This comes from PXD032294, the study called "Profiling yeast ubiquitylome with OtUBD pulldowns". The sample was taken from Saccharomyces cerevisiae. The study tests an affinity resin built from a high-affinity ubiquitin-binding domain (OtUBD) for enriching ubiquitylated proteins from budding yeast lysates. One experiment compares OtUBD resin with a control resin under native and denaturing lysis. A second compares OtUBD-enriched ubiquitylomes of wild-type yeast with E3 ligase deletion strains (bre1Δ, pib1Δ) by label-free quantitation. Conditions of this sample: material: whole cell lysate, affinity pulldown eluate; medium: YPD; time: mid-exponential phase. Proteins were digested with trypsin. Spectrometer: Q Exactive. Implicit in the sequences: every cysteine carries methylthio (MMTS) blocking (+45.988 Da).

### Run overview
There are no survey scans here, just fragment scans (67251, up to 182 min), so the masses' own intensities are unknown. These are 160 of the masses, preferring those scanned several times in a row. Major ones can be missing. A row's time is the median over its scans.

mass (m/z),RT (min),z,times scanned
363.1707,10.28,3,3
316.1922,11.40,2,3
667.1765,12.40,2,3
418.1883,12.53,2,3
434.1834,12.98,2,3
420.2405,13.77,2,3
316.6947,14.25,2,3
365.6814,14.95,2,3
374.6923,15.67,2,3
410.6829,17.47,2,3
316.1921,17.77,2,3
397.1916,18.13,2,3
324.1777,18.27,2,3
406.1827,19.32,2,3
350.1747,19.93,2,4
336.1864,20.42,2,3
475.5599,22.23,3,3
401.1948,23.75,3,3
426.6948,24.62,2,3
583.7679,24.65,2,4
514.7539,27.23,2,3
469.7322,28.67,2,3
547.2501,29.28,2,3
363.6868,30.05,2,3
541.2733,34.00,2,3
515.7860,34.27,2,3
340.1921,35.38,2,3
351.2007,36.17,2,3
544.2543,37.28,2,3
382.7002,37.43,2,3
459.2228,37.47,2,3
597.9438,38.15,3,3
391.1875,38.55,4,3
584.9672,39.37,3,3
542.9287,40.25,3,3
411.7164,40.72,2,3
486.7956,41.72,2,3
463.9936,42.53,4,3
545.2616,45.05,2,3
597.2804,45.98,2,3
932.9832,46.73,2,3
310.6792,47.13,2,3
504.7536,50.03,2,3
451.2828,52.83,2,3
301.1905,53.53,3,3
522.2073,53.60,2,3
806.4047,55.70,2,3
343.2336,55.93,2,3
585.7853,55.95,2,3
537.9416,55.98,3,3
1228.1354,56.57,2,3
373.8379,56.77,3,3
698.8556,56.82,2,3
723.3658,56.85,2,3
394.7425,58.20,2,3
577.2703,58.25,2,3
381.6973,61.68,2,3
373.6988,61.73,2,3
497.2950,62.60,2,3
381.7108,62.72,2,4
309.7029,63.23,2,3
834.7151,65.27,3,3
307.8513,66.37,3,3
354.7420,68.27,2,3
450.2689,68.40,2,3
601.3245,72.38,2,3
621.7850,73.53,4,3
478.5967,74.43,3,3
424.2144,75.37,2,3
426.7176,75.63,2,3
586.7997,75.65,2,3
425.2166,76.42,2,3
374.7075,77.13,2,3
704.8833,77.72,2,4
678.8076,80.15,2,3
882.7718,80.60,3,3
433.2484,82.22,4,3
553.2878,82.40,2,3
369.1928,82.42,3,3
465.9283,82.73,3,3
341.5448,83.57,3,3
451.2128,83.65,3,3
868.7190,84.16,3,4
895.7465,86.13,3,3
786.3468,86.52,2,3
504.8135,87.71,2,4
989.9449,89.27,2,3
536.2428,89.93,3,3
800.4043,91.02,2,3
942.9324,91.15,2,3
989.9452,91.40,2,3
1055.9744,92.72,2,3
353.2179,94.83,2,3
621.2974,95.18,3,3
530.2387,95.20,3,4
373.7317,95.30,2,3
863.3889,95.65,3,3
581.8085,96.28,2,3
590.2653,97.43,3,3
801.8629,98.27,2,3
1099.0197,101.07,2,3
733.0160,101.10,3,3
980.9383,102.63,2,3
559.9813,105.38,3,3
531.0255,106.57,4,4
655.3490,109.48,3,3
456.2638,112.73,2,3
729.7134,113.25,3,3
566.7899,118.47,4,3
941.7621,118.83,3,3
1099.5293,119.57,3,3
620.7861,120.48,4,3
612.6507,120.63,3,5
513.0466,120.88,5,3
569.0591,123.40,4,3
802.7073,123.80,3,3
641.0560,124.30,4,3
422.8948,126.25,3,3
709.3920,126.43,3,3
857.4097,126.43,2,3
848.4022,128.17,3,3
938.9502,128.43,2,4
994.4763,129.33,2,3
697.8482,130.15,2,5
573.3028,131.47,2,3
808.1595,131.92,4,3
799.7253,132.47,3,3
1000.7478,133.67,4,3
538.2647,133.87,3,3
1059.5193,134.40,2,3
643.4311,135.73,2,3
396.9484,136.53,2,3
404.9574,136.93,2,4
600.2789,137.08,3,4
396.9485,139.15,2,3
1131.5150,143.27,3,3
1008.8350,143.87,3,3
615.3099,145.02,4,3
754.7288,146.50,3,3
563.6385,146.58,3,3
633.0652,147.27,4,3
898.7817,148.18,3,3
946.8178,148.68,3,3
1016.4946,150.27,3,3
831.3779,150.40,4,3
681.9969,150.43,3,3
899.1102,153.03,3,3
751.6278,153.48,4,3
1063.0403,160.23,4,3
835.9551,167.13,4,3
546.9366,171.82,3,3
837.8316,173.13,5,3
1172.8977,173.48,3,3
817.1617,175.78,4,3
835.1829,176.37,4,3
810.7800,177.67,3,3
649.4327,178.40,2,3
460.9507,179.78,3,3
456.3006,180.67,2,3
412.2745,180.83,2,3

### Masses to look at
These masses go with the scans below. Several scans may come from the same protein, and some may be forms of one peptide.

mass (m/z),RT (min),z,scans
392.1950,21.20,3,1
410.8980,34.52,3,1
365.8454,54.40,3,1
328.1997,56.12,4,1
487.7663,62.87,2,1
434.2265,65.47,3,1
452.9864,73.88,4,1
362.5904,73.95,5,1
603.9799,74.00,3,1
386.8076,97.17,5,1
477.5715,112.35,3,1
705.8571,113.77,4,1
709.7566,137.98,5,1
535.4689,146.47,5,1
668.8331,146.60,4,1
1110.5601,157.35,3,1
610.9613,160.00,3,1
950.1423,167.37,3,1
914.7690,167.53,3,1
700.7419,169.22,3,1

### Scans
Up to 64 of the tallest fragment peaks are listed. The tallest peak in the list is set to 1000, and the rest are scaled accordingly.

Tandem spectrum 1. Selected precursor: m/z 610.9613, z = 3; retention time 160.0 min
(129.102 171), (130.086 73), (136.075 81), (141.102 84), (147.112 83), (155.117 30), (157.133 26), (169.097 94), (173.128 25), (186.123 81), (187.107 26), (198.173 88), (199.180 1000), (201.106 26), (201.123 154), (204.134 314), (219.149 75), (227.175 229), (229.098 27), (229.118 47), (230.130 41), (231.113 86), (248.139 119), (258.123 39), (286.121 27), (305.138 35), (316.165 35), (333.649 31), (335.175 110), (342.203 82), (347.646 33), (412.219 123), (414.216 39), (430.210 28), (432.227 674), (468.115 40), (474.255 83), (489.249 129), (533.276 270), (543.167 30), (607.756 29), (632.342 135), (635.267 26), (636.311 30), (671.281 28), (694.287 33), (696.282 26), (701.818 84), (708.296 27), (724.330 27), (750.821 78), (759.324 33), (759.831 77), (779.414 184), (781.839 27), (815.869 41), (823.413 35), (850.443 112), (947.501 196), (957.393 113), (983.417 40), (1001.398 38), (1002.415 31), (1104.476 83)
Fragment assignments: none
Sequences that fit: no confident match

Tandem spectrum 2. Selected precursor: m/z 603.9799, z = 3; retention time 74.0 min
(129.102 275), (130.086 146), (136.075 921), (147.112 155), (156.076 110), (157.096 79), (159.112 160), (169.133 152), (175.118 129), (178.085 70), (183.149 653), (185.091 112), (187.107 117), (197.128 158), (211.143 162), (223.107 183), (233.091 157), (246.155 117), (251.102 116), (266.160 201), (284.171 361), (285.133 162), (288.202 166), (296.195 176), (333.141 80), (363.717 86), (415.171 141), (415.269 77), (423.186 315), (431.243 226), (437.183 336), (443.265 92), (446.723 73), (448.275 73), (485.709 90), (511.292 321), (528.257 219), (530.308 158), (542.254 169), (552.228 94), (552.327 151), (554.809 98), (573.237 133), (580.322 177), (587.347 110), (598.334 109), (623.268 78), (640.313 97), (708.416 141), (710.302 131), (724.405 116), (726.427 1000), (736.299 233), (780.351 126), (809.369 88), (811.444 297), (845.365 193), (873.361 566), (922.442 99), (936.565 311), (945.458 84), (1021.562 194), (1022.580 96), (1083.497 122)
Fragment assignments: 147.112 [y1] | 284.171 [y2] | 431.243 [y3] | 530.308 [y4] | 726.427 [y6] | 363.717 [y6²⁺] | 936.565 [y8] | 251.102 [b2] | 573.237 [b5] | 736.299 [b6] | 873.361 [b7] | 437.183 [b7²⁺] | 485.709 [b8²⁺] | 1083.497 [b9] | 542.254 [b9²⁺] | 640.313 [b11²⁺] | 129.102 [y1-H2O] | 130.086 [y1-NH3] | 266.160 [y2-H2O] | 233.091 [b2-H2O] | 223.107 [a2] | 845.365 [a7] | 169.133 [PV-CO internal] | 183.149 [PL-CO internal] | 197.128 [PV internal] | 211.143 [PL internal] | 285.133 [FH internal] | 296.195 [PVV internal] | 415.171 [HNY internal] | 443.265 [PVVF internal] | 552.228 [HNYH internal] | 580.322 [PVVFH internal] | 136.075 [immonium Y]
Sequences that fit:
  YSAHNYHPLPVVFHK with an M+1 precursor (firm, 99%)

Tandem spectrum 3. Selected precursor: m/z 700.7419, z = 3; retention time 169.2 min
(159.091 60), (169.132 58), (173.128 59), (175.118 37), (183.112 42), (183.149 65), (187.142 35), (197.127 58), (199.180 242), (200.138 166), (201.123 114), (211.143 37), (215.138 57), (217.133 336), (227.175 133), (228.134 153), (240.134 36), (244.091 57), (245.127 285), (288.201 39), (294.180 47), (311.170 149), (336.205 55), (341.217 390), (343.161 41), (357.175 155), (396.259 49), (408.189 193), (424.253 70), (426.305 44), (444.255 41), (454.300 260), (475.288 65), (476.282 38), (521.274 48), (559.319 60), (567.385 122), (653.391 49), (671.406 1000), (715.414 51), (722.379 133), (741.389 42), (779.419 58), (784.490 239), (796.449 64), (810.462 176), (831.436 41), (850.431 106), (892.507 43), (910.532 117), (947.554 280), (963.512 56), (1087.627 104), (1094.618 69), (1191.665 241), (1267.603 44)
Fragment assignments: 475.288 [y4] | 671.406 [y6] | 336.205 [y6²⁺] | 784.490 [y7] | 947.554 [y8] | 1094.618 [y9] | 1191.665 [y10] | 227.175 [b2] | 341.217 [b3] | 454.300 [b4] | 567.385 [b5] | 810.462 [b7] | 653.391 [y6-H2O] | 892.507 [b8-NH3] | 199.180 [a2] | 426.305 [a4] | 169.132 [VP-CO internal] | 183.149 [LP-CO internal] | 187.142 [LT-CO internal] | 197.127 [VP internal] | 200.138 [IN-CO internal] | 211.143 [LP internal] | 215.138 [LT internal] | 217.133 [PF-CO internal] | 228.134 [IN internal] | 244.091 [QD internal] | 245.127 [PF internal] | 311.170 [PVN internal] | 343.161 [QDV internal] | 357.175 [LQD internal] | 408.189 [PFY internal] | 424.253 [LPVN internal] | 521.274 [PFYL internal]
Sequences that fit:
  LINILQDVPFYLPVNLTK (firm, 99%)

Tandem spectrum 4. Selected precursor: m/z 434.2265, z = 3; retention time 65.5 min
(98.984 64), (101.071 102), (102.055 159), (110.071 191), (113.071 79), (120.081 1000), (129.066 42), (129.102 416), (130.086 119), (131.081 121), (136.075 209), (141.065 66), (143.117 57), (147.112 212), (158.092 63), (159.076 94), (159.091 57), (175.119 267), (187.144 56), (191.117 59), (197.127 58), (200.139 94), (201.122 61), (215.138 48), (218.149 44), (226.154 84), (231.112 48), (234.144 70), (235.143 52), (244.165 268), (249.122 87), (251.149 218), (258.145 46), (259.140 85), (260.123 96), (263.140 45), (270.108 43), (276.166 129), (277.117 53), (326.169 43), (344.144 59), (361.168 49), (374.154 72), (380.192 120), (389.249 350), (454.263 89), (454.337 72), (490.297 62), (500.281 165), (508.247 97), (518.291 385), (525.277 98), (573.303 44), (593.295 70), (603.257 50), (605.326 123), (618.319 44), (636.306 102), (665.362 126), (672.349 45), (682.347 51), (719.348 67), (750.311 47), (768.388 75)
Fragment assignments: 175.119 [y1] | 276.166 [y2] | 389.249 [y3] | 518.291 [y4] | 665.362 [y5] | 251.149 [b2] | 380.192 [b3] | 508.247 [b4] | 636.306 [b5] | 158.092 [y1-NH3] | 259.140 [y2-NH3] | 500.281 [y4-H2O] | 187.144 [LT-CO internal] | 197.127 [LT-H2O internal] | 215.138 [LT internal] | 249.122 [FE-CO internal] | 277.117 [FE internal] | 101.071 [immonium Q] | 102.055 [immonium E] | 110.071 [immonium H] | 120.081 [immonium F]
Sequences that fit:
  IHEQQFELTR (firm, 99%)

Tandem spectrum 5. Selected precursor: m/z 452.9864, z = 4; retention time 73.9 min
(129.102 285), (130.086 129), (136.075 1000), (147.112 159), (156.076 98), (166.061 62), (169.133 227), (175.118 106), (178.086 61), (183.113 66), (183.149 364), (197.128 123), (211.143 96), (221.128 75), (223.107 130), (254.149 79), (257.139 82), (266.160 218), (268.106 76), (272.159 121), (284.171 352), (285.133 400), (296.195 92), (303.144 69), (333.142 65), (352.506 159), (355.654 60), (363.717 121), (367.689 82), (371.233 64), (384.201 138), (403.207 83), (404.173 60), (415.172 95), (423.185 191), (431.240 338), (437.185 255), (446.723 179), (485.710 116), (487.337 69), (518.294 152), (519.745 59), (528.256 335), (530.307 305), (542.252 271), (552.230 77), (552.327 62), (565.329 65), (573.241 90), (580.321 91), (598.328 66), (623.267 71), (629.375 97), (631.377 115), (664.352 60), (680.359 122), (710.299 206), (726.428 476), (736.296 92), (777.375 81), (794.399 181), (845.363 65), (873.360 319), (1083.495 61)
Fragment assignments: 147.112 [y1] | 284.171 [y2] | 431.240 [y3] | 530.307 [y4] | 629.375 [y5] | 726.428 [y6] | 363.717 [y6²⁺] | 573.241 [b5] | 736.296 [b6] | 873.360 [b7] | 437.185 [b7²⁺] | 485.710 [b8²⁺] | 1083.495 [b9] | 542.252 [b9²⁺] | 129.102 [y1-H2O] | 130.086 [y1-NH3] | 266.160 [y2-H2O] | 223.107 [a2] | 845.363 [a7] | 169.133 [PV-CO internal] | 183.149 [PL-CO internal] | 197.128 [PV internal] | 211.143 [PL internal] | 257.139 [FH-CO internal] | 285.133 [FH internal] | 296.195 [PVV internal] | 384.201 [VFH internal] | 415.172 [HNY internal] | 552.230 [HNYH internal] | 580.321 [PVVFH internal] | 136.075 [immonium Y]
Sequences that fit:
  YSAHNYHPLPVVFHK (firm, 99%)

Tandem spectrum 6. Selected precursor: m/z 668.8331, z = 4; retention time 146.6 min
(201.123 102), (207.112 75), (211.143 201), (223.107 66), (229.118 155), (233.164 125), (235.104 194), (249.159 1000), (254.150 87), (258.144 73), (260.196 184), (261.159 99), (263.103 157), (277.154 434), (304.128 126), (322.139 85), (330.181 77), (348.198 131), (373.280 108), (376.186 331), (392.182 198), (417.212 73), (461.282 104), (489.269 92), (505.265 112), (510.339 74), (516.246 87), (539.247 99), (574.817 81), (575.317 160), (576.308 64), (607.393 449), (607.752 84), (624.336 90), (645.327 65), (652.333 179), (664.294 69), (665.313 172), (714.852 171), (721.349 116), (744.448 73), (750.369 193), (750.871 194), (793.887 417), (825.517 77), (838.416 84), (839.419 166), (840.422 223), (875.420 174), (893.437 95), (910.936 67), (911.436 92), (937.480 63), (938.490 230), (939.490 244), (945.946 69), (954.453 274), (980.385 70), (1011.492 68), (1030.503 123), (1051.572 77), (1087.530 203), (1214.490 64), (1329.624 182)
Fragment assignments: 260.196 [y2] | 373.280 [y3] | 510.339 [y4] | 607.393 [y5] | 744.448 [y6] | 893.437 [y7] | 1030.503 [y8] | 1087.530 [y9] | 1329.624 [y11] | 665.313 [y11²⁺] | 714.852 [y12²⁺] | 750.369 [y13²⁺] | 793.887 [y14²⁺] | 875.420 [y15²⁺] | 910.936 [y16²⁺] | 954.453 [y17²⁺] | 277.154 [b2] | 505.265 [b4] | 652.333 [b5] | 945.946 [y17-NH3²⁺] | 249.159 [a2] | 624.336 [a5] | 201.123 [LS internal] | 229.118 [LD internal] | 233.164 [FL-CO internal] | 258.144 [SAV internal] | 261.159 [FL internal] | 263.103 [DF internal] | 304.128 [SAY-H2O internal] | 322.139 [SAY internal] | 376.186 [LDF internal] | 392.182 [YLD internal] | 489.269 [LDFL internal] | 539.247 [YLDF internal] | 750.871 [y13²⁺ iso1] | 911.436 [y16²⁺ iso1]
Sequences that fit:
  LYLDFLSAYSAVNQGHCHPHIIK (firm, 99%)

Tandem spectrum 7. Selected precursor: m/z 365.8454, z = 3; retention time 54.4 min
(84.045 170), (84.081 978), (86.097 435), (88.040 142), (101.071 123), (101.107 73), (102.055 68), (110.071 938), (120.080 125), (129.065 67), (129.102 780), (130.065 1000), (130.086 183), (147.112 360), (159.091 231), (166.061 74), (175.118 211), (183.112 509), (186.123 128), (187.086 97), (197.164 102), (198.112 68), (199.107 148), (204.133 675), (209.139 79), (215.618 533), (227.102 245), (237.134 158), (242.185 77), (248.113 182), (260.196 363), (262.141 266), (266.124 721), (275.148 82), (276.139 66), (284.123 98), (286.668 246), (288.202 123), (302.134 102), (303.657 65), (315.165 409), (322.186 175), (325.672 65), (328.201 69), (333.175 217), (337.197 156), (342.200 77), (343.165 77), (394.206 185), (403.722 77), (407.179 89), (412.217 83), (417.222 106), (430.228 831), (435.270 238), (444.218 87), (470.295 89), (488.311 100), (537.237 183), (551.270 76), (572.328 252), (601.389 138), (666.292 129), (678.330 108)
Fragment assignments: 147.112 [y1] | 204.133 [y2] | 333.175 [y3] | 430.228 [y4] | 215.618 [y4²⁺] | 129.065 [b2] | 266.124 [b3] | 551.270 [b5] | 276.139 [b5²⁺] | 666.292 [b6] | 129.102 [y1-H2O] | 130.086 [y1-NH3] | 186.123 [y2-H2O] | 315.165 [y3-H2O] | 412.217 [y4-H2O] | 248.113 [b3-H2O] | 101.071 [a2] | 284.123 [PEG internal] | 84.045 [immonium E-H2O] | 84.081 [immonium K-NH3] | 88.040 [immonium D] | 101.107 [immonium K] | 102.055 [immonium E] | 110.071 [immonium H] | 159.091 [immonium W]
Sequences that fit:
  GAHVWDPEGK (firm, 99%)

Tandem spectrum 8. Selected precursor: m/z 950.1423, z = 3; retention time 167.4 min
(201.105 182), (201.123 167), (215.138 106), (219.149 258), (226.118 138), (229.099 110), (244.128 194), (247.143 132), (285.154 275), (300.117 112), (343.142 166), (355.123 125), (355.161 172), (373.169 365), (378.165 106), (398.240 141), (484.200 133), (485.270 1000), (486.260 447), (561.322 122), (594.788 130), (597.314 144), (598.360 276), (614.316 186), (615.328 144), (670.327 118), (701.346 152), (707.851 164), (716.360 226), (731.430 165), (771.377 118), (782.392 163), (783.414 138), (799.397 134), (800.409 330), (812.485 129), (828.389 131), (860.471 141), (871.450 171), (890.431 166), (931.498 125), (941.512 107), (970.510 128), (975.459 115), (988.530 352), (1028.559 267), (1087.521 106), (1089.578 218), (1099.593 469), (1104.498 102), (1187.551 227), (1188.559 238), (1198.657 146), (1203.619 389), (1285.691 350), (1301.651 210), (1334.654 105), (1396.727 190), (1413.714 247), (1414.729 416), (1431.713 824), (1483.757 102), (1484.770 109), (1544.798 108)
Fragment assignments: 561.322 [y5] | 731.430 [y7] | 860.471 [y8] | 931.498 [y9] | 988.530 [y10] | 1089.578 [y11] | 1203.619 [y12] | 1334.654 [y13] | 1431.713 [y14] | 716.360 [y14²⁺] | 1544.798 [y15] | 1301.651 [y24²⁺] | 247.143 [b2] | 771.377 [b6] | 828.389 [b7] | 975.459 [b8] | 1104.498 [b9] | 970.510 [y10-H2O] | 486.260 [y10-NH3²⁺] | 1413.714 [y14-H2O] | 707.851 [y14-NH3²⁺] | 1187.551 [b10-H2O] | 219.149 [a2] | 343.142 [PMN internal] | 378.165 [TEF internal] | 1188.559 [b10-H2O iso1] | 1414.729 [y14-H2O iso1]
Sequences that fit:
  FVTEFFGFETVLPMNTGAEAVETALK (firm, 99%)

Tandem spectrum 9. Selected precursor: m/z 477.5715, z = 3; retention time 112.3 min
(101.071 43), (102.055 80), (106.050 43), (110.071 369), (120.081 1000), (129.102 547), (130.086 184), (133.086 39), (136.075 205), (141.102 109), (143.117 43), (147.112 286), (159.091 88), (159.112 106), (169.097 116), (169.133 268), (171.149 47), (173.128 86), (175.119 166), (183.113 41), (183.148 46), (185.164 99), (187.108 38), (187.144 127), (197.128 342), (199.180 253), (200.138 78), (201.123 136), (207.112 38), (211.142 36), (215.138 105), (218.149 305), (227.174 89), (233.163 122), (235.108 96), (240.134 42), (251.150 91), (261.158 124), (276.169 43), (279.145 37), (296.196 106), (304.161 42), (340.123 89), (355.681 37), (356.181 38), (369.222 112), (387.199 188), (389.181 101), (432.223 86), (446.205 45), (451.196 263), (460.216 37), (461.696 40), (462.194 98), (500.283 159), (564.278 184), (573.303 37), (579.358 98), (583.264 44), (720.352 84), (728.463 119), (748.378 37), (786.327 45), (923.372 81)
Fragment assignments: 175.119 [y1] | 304.161 [y2] | 451.196 [y3] | 564.278 [y4] | 356.181 [y5²⁺] | 276.169 [b2] | 720.352 [b6] | 387.199 [b3-H2O] | 500.283 [b4-H2O] | 102.055 [immonium E] | 120.081 [immonium F]
Sequences that fit:
  FKEISDFLM(ox)ER (firm, 99%)

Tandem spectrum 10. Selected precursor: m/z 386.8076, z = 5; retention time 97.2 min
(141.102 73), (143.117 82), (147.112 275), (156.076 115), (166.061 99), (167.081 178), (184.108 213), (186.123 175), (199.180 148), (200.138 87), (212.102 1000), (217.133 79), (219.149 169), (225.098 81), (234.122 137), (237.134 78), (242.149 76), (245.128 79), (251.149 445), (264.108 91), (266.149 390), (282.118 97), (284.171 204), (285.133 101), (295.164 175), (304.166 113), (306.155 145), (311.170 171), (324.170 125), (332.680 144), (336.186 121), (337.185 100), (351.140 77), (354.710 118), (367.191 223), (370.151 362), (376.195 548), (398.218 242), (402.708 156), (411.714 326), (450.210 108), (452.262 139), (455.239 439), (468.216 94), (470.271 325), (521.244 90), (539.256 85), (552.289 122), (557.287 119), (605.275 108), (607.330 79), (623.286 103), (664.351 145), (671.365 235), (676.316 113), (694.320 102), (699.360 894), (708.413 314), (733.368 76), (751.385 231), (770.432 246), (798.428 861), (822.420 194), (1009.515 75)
Fragment assignments: 147.112 [y1] | 284.171 [y2] | 470.271 [y4] | 607.330 [y5] | 304.166 [y5²⁺] | 664.351 [y6] | 332.680 [y6²⁺] | 751.385 [y7] | 376.195 [y7²⁺] | 822.420 [y8] | 411.714 [y8²⁺] | 251.149 [b2] | 398.218 [b3] | 455.239 [b4] | 552.289 [b5] | 699.360 [b6] | 798.428 [b7] | 1009.515 [b9] | 452.262 [y4-H2O] | 295.164 [y5-H2O²⁺] | 733.368 [y7-H2O] | 367.191 [y7-H2O²⁺] | 402.708 [y8-H2O²⁺] | 671.365 [a6] | 770.432 [a7] | 184.108 [PN-CO internal] | 212.102 [PN internal] | 217.133 [PF-CO internal] | 225.098 [HS internal] | 237.134 [VH internal] | 245.128 [PF internal] | 264.108 [SGH-H2O internal] | 282.118 [SGH internal] | 285.133 [HF internal] | 311.170 [VPN internal]
Sequences that fit:
  LHFGPFVPNVASGHSVHK (firm, 99%)

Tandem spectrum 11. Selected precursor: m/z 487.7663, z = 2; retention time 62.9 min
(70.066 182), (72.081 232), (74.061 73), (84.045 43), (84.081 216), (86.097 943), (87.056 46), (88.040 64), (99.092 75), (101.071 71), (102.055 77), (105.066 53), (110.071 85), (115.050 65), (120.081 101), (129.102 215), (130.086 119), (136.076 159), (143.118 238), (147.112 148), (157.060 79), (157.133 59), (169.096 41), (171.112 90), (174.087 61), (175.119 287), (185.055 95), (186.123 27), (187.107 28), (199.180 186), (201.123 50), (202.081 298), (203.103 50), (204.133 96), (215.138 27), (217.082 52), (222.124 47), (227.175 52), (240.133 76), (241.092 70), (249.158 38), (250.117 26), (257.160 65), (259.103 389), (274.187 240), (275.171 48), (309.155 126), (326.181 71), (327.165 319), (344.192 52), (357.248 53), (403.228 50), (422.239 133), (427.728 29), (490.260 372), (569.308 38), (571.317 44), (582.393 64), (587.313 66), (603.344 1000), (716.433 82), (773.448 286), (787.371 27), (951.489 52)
Fragment assignments: 175.119 [y1] | 274.187 [y2] | 403.228 [y3] | 490.260 [y4] | 603.344 [y5] | 716.433 [y6] | 773.448 [y7] | 202.081 [b2] | 259.103 [b3] | 257.160 [y2-NH3] | 185.055 [b2-NH3] | 241.092 [b3-H2O] | 174.087 [a2] | 143.118 [GI-CO internal] | 171.112 [GI internal] | 199.180 [II-CO internal] | 201.123 [IS internal] | 217.082 [SE internal] | 227.175 [II internal] | 72.081 [immonium V] | 84.045 [immonium E-H2O] | 86.097 [immonium L/I] | 87.056 [immonium N] | 102.055 [immonium E]
Sequences that fit:
  SNGIISEVR (firm, 99%)

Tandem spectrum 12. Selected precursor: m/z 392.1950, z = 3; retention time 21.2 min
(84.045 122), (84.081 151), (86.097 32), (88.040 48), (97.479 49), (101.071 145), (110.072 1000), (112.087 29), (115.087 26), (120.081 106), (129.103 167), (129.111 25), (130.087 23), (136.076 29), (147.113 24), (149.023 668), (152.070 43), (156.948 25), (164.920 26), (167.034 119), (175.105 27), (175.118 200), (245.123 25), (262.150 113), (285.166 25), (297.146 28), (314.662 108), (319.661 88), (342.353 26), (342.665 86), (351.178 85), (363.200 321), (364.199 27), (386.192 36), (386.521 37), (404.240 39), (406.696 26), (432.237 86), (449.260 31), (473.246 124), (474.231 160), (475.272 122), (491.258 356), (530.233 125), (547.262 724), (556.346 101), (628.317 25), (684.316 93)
Fragment assignments: 175.118 [y1] | 262.150 [y2] | 363.200 [y3] | 491.258 [y4] | 628.317 [y5] | 314.662 [y5²⁺] | 285.166 [b3] | 432.237 [b4] | 547.262 [b5] | 684.316 [b6] | 342.665 [b6²⁺] | 406.696 [b7²⁺] | 245.123 [y2-NH3] | 473.246 [y4-H2O] | 474.231 [y4-NH3] | 530.233 [b5-NH3] | 129.111 [a1] | 404.240 [a4] | 386.192 [prec-H2O³⁺] | 386.521 [prec-NH3³⁺] | 84.045 [immonium Q-NH3] | 88.040 [immonium D] | 101.071 [immonium Q] | 110.072 [immonium H] | 112.087 [immonium R-NH3] | 120.081 [immonium F]
Sequences that fit:
  RAGFDHQTSR (firm, 99%)

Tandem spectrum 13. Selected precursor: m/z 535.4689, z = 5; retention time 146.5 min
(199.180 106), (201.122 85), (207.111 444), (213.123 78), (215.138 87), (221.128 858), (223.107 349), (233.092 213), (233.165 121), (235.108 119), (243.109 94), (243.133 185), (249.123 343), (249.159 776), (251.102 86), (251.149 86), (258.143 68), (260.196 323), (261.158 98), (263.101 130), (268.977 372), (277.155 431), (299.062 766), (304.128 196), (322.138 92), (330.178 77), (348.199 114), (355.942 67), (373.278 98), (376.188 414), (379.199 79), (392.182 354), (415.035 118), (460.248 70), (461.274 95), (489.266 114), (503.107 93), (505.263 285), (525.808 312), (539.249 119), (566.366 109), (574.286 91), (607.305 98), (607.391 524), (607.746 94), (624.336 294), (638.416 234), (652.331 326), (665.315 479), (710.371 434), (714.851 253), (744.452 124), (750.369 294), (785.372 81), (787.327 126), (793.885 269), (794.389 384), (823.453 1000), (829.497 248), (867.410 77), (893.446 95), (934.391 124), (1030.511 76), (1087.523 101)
Fragment assignments: 260.196 [y2] | 373.278 [y3] | 607.391 [y5] | 744.452 [y6] | 893.446 [y7] | 1030.511 [y8] | 1087.523 [y9] | 665.315 [y11²⁺] | 714.851 [y12²⁺] | 750.369 [y13²⁺] | 793.885 [y14²⁺] | 277.155 [b2] | 505.263 [b4] | 652.331 [b5] | 785.372 [y14-NH3²⁺] | 249.159 [a2] | 624.336 [a5] | 258.143 [SAV internal] | 304.128 [SAY-H2O internal] | 322.138 [SAY internal] | 376.188 [LDF internal] | 392.182 [YLD internal] | 489.266 [LDFL internal] | 539.249 [YLDF internal] | 794.389 [y14²⁺ iso1]
Sequences that fit:
  LYLDFLSAYSAVNQGHCHPHIIK with an M+1 precursor (firm, 99%)

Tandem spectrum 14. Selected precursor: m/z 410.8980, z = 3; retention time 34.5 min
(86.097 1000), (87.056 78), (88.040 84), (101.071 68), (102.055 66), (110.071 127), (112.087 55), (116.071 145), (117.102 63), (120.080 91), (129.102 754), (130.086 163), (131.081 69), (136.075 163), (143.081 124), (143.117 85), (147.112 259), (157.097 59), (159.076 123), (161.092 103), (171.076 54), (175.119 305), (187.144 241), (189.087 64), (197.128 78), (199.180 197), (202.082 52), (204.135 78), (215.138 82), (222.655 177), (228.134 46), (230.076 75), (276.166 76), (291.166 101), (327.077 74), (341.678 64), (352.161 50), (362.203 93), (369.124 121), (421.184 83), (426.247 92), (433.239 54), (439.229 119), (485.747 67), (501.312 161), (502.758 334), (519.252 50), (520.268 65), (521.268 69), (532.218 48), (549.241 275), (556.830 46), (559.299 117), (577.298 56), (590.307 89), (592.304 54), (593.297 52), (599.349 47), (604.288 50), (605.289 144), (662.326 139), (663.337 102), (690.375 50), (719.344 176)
Fragment assignments: 175.119 [y1] | 222.655 [y3²⁺] | 502.758 [y8²⁺] | 559.299 [y9²⁺] | 520.268 [b9-NH3²⁺] | 199.180 [a2] | 86.097 [immonium L/I] | 88.040 [immonium D] | 112.087 [immonium R-NH3]
Sequences that fit:
  IISKDDDLRR (good, 90%)

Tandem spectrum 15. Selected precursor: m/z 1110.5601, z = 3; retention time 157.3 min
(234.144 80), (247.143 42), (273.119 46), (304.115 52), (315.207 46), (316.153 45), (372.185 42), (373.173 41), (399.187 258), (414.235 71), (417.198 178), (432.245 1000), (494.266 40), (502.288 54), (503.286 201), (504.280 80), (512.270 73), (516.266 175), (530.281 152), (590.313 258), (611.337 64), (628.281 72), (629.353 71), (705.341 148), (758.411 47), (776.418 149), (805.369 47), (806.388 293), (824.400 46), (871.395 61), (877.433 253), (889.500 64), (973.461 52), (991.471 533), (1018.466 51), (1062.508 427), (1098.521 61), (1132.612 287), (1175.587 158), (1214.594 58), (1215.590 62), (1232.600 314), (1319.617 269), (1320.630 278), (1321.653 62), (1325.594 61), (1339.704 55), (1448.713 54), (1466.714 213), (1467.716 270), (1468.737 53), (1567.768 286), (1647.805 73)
Fragment assignments: none
Sequences that fit: not identified

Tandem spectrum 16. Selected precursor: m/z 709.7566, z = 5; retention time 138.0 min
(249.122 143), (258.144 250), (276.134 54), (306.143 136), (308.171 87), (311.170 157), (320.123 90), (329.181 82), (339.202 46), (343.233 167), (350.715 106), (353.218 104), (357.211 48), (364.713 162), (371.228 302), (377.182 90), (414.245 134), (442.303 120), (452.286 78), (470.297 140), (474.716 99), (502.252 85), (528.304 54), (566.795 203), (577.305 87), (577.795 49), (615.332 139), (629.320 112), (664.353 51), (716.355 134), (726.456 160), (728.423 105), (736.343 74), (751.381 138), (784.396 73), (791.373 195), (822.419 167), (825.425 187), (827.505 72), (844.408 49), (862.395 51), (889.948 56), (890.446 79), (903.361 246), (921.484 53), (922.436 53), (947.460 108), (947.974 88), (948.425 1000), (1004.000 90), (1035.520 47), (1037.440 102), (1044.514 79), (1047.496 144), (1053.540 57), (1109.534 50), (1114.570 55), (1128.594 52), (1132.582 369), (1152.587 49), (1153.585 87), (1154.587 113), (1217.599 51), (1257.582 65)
Relative to scan 10, the neutral mass is about 1614.75 Da heavier. The peaks in common include scan 10's y6, y7 and y8.
Fragment assignments: 664.353 [y6] | 751.381 [y7] | 822.419 [y8] | 921.484 [y9] | 1035.520 [y10] | 1132.582 [y11] | 566.795 [y11²⁺] | 249.122 [b2] | 306.143 [b3] | 377.182 [b4] | 1114.570 [y11-H2O]
Sequences that fit:
  TFGAISLSTDYEDSKLHFGPFVPNVASGHSVHK (good, 90%)

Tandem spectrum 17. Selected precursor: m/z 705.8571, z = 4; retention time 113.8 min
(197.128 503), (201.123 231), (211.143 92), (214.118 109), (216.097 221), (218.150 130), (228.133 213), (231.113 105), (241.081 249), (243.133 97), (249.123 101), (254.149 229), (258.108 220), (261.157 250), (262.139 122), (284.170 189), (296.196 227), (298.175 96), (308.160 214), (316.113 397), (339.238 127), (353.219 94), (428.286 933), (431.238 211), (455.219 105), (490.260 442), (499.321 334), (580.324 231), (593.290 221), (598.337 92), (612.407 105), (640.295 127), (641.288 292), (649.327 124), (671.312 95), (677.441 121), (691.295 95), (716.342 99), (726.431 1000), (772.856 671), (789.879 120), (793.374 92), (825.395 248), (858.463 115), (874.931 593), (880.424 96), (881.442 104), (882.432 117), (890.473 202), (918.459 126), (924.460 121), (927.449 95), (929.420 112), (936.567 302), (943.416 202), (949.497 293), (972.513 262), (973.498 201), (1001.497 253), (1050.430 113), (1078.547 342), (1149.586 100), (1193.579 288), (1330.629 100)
Compared with scan 5, the neutral mass is about 1011.48 Da heavier. Recurring here: that scan's y2, y3 and y6.
Fragment assignments: 284.170 [y2] | 431.238 [y3] | 726.431 [y6] | 936.567 [y8] | 455.219 [b4] | 641.288 [b5] | 308.160 [b3-H2O] | 298.175 [a3]
Sequences that fit:
  (pyro)-QTIEWENKYSAHNYHPLPVVFHK (good, 90%)

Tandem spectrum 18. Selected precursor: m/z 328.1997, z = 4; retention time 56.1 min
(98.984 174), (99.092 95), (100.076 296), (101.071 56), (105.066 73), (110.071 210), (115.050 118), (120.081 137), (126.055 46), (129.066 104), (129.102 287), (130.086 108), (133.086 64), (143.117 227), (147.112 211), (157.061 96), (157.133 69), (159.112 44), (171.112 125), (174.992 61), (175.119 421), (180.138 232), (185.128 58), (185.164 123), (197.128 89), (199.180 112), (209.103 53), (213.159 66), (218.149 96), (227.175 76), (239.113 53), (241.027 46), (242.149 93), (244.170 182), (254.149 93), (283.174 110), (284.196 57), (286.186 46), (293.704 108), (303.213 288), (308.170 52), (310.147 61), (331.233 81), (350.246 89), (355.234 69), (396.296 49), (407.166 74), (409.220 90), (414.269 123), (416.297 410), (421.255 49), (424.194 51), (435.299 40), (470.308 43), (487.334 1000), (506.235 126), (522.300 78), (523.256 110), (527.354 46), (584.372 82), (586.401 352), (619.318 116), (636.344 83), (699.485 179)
Fragment assignments: 175.119 [y1] | 303.213 [y2] | 416.297 [y3] | 487.334 [y4] | 244.170 [y4²⁺] | 586.401 [y5] | 293.704 [y5²⁺] | 699.485 [y6] | 350.246 [y6²⁺] | 435.299 [y8²⁺] | 286.186 [y2-NH3] | 470.308 [y4-NH3] | 284.196 [AVL internal] | 308.170 [HAV internal] | 310.147 [THA internal] | 409.220 [THAV internal] | 421.255 [HAVL internal] | 424.194 [NTHA internal] | 110.071 [immonium H]
Sequences that fit:
  SNTHAVLVALKR with an M+1 precursor (good, 90%)

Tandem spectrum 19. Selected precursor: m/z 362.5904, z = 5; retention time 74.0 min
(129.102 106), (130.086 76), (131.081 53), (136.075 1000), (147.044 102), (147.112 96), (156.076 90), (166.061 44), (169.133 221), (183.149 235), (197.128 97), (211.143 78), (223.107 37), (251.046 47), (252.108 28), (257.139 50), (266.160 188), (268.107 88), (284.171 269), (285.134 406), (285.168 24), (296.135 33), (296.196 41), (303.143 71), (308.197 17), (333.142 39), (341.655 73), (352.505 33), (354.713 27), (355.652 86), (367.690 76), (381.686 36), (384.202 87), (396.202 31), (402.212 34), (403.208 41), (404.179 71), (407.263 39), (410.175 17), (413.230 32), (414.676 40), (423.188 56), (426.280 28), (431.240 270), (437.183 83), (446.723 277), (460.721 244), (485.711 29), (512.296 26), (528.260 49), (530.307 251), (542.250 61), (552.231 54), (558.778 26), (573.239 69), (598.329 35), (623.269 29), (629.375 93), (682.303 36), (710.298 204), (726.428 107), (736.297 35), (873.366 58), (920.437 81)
Same neutral mass as scan 5, in a different charge state and at about the same time. Shared peaks include that scan's b8²⁺, b9²⁺, y1, y2, y3, y4, y5 and y6.
Fragment assignments: 147.112 [y1] | 284.171 [y2] | 431.240 [y3] | 530.307 [y4] | 629.375 [y5] | 726.428 [y6] | 573.239 [b5] | 736.297 [b6] | 873.366 [b7] | 437.183 [b7²⁺] | 485.711 [b8²⁺] | 542.250 [b9²⁺] | 129.102 [y1-H2O] | 130.086 [y1-NH3] | 266.160 [y2-H2O] | 413.230 [y3-H2O] | 512.296 [y4-H2O] | 223.107 [a2] | 296.135 [SAH internal] | 296.196 [PVV internal] | 308.197 [PLP internal] | 384.202 [VFH internal] | 407.263 [PLPV internal] | 410.175 [SAHN internal] | 552.231 [HNYH internal] | 136.075 [immonium Y]
Sequences that fit:
  YSAHNYHPLPVVFHK (firm, 99%)

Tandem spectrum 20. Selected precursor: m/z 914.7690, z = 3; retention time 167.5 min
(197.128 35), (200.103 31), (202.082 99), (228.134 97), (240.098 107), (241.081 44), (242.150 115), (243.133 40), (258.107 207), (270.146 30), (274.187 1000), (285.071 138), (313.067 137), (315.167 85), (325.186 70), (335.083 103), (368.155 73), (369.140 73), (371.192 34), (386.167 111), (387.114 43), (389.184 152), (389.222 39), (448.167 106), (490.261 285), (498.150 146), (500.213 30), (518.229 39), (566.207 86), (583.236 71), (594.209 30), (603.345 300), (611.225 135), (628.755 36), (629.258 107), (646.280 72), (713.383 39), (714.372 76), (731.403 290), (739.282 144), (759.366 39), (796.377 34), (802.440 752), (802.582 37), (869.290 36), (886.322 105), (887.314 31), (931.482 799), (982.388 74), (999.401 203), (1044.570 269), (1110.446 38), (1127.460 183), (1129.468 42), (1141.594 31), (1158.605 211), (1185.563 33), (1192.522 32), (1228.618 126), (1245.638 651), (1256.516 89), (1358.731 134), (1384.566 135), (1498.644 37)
Fragment assignments: 274.187 [y2] | 490.261 [y4] | 603.345 [y5] | 731.403 [y6] | 802.440 [y7] | 931.482 [y8] | 1044.570 [y9] | 1158.605 [y10] | 1245.638 [y11] | 1358.731 [y12] | 313.067 [b2] | 498.150 [b4] | 611.225 [b5] | 739.282 [b6] | 886.322 [b7] | 999.401 [b8] | 1127.460 [b9] | 1256.516 [b10] | 1384.566 [b11] | 713.383 [y6-H2O] | 714.372 [y6-NH3] | 1141.594 [y10-NH3] | 1228.618 [y11-NH3] | 594.209 [b5-NH3] | 869.290 [b7-NH3] | 982.388 [b8-NH3] | 1110.446 [b9-NH3] | 285.071 [a2] | 583.236 [a5] | 200.103 [AQ internal] | 202.082 [SN internal] | 228.134 [NL internal] | 240.098 [QE-H2O internal] | 242.150 [QL internal] | 243.133 [LE internal] | 258.107 [QE internal] | 315.167 [ISN internal] | 335.083 [CGQ internal] | 368.155 [QEQ-H2O internal] | 371.192 [IQE internal] | 386.167 [QEQ internal] | 389.184 [LQM(ox) internal] | 448.167 [CGQL internal] | 518.229 [M(ox)IQE internal]
Sequences that fit:
  YCGQLQM(ox)IQEQISNLEAQITDVR (firm, 99%)

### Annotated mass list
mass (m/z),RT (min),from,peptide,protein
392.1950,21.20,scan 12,RAGFDHQTSR,RSC30
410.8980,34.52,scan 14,IISKDDDLRR,NUP82
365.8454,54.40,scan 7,GAHVWDPEGK,CAR2
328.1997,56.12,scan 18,SNTHAVLVALKR with an M+1 precursor,PRE5
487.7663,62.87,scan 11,SNGIISEVR,CAR2
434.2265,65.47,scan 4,IHEQQFELTR,NUP82
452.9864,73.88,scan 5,YSAHNYHPLPVVFHK,CAR2
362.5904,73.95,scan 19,YSAHNYHPLPVVFHK,CAR2
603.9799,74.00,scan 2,YSAHNYHPLPVVFHK with an M+1 precursor,CAR2
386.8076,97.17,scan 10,LHFGPFVPNVASGHSVHK,CAR2
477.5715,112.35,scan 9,FKEISDFLM(ox)ER,RSC30 (or a close relative)
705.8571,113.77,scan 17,(pyro)-QTIEWENKYSAHNYHPLPVVFHK,CAR2
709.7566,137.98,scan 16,TFGAISLSTDYEDSKLHFGPFVPNVASGHSVHK,CAR2
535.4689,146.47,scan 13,LYLDFLSAYSAVNQGHCHPHIIK with an M+1 precursor,CAR2
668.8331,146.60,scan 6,LYLDFLSAYSAVNQGHCHPHIIK,CAR2
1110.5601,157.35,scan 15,unknown,-
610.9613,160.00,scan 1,unknown,-
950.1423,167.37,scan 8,FVTEFFGFETVLPMNTGAEAVETALK,CAR2
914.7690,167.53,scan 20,YCGQLQM(ox)IQEQISNLEAQITDVR,"KRT9 of Homo sapiens (or a close relative), a contaminant"
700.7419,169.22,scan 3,LINILQDVPFYLPVNLTK,a variant or close relative of RSC30

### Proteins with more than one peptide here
- Scans 2, 5, 6, 7, 8, 10, 11, 13, 16, 17 and 19: 8 peptides of Ornithine aminotransferase (CAR2, P07991). These scans cover residues 10-32, 35-67, 94-119, 149-181 and 347-355 of its 424 residues.
- Scans 3, 9 and 12: 3 peptides of Chromatin structure-remodeling complex protein RSC30 (RSC30, P38781) or of its close relatives.
- Scans 4 and 14: 2 peptides of Nucleoporin NUP82 (NUP82, P40368). These scans cover residues 553-562 and 570-579 of its 713 residues.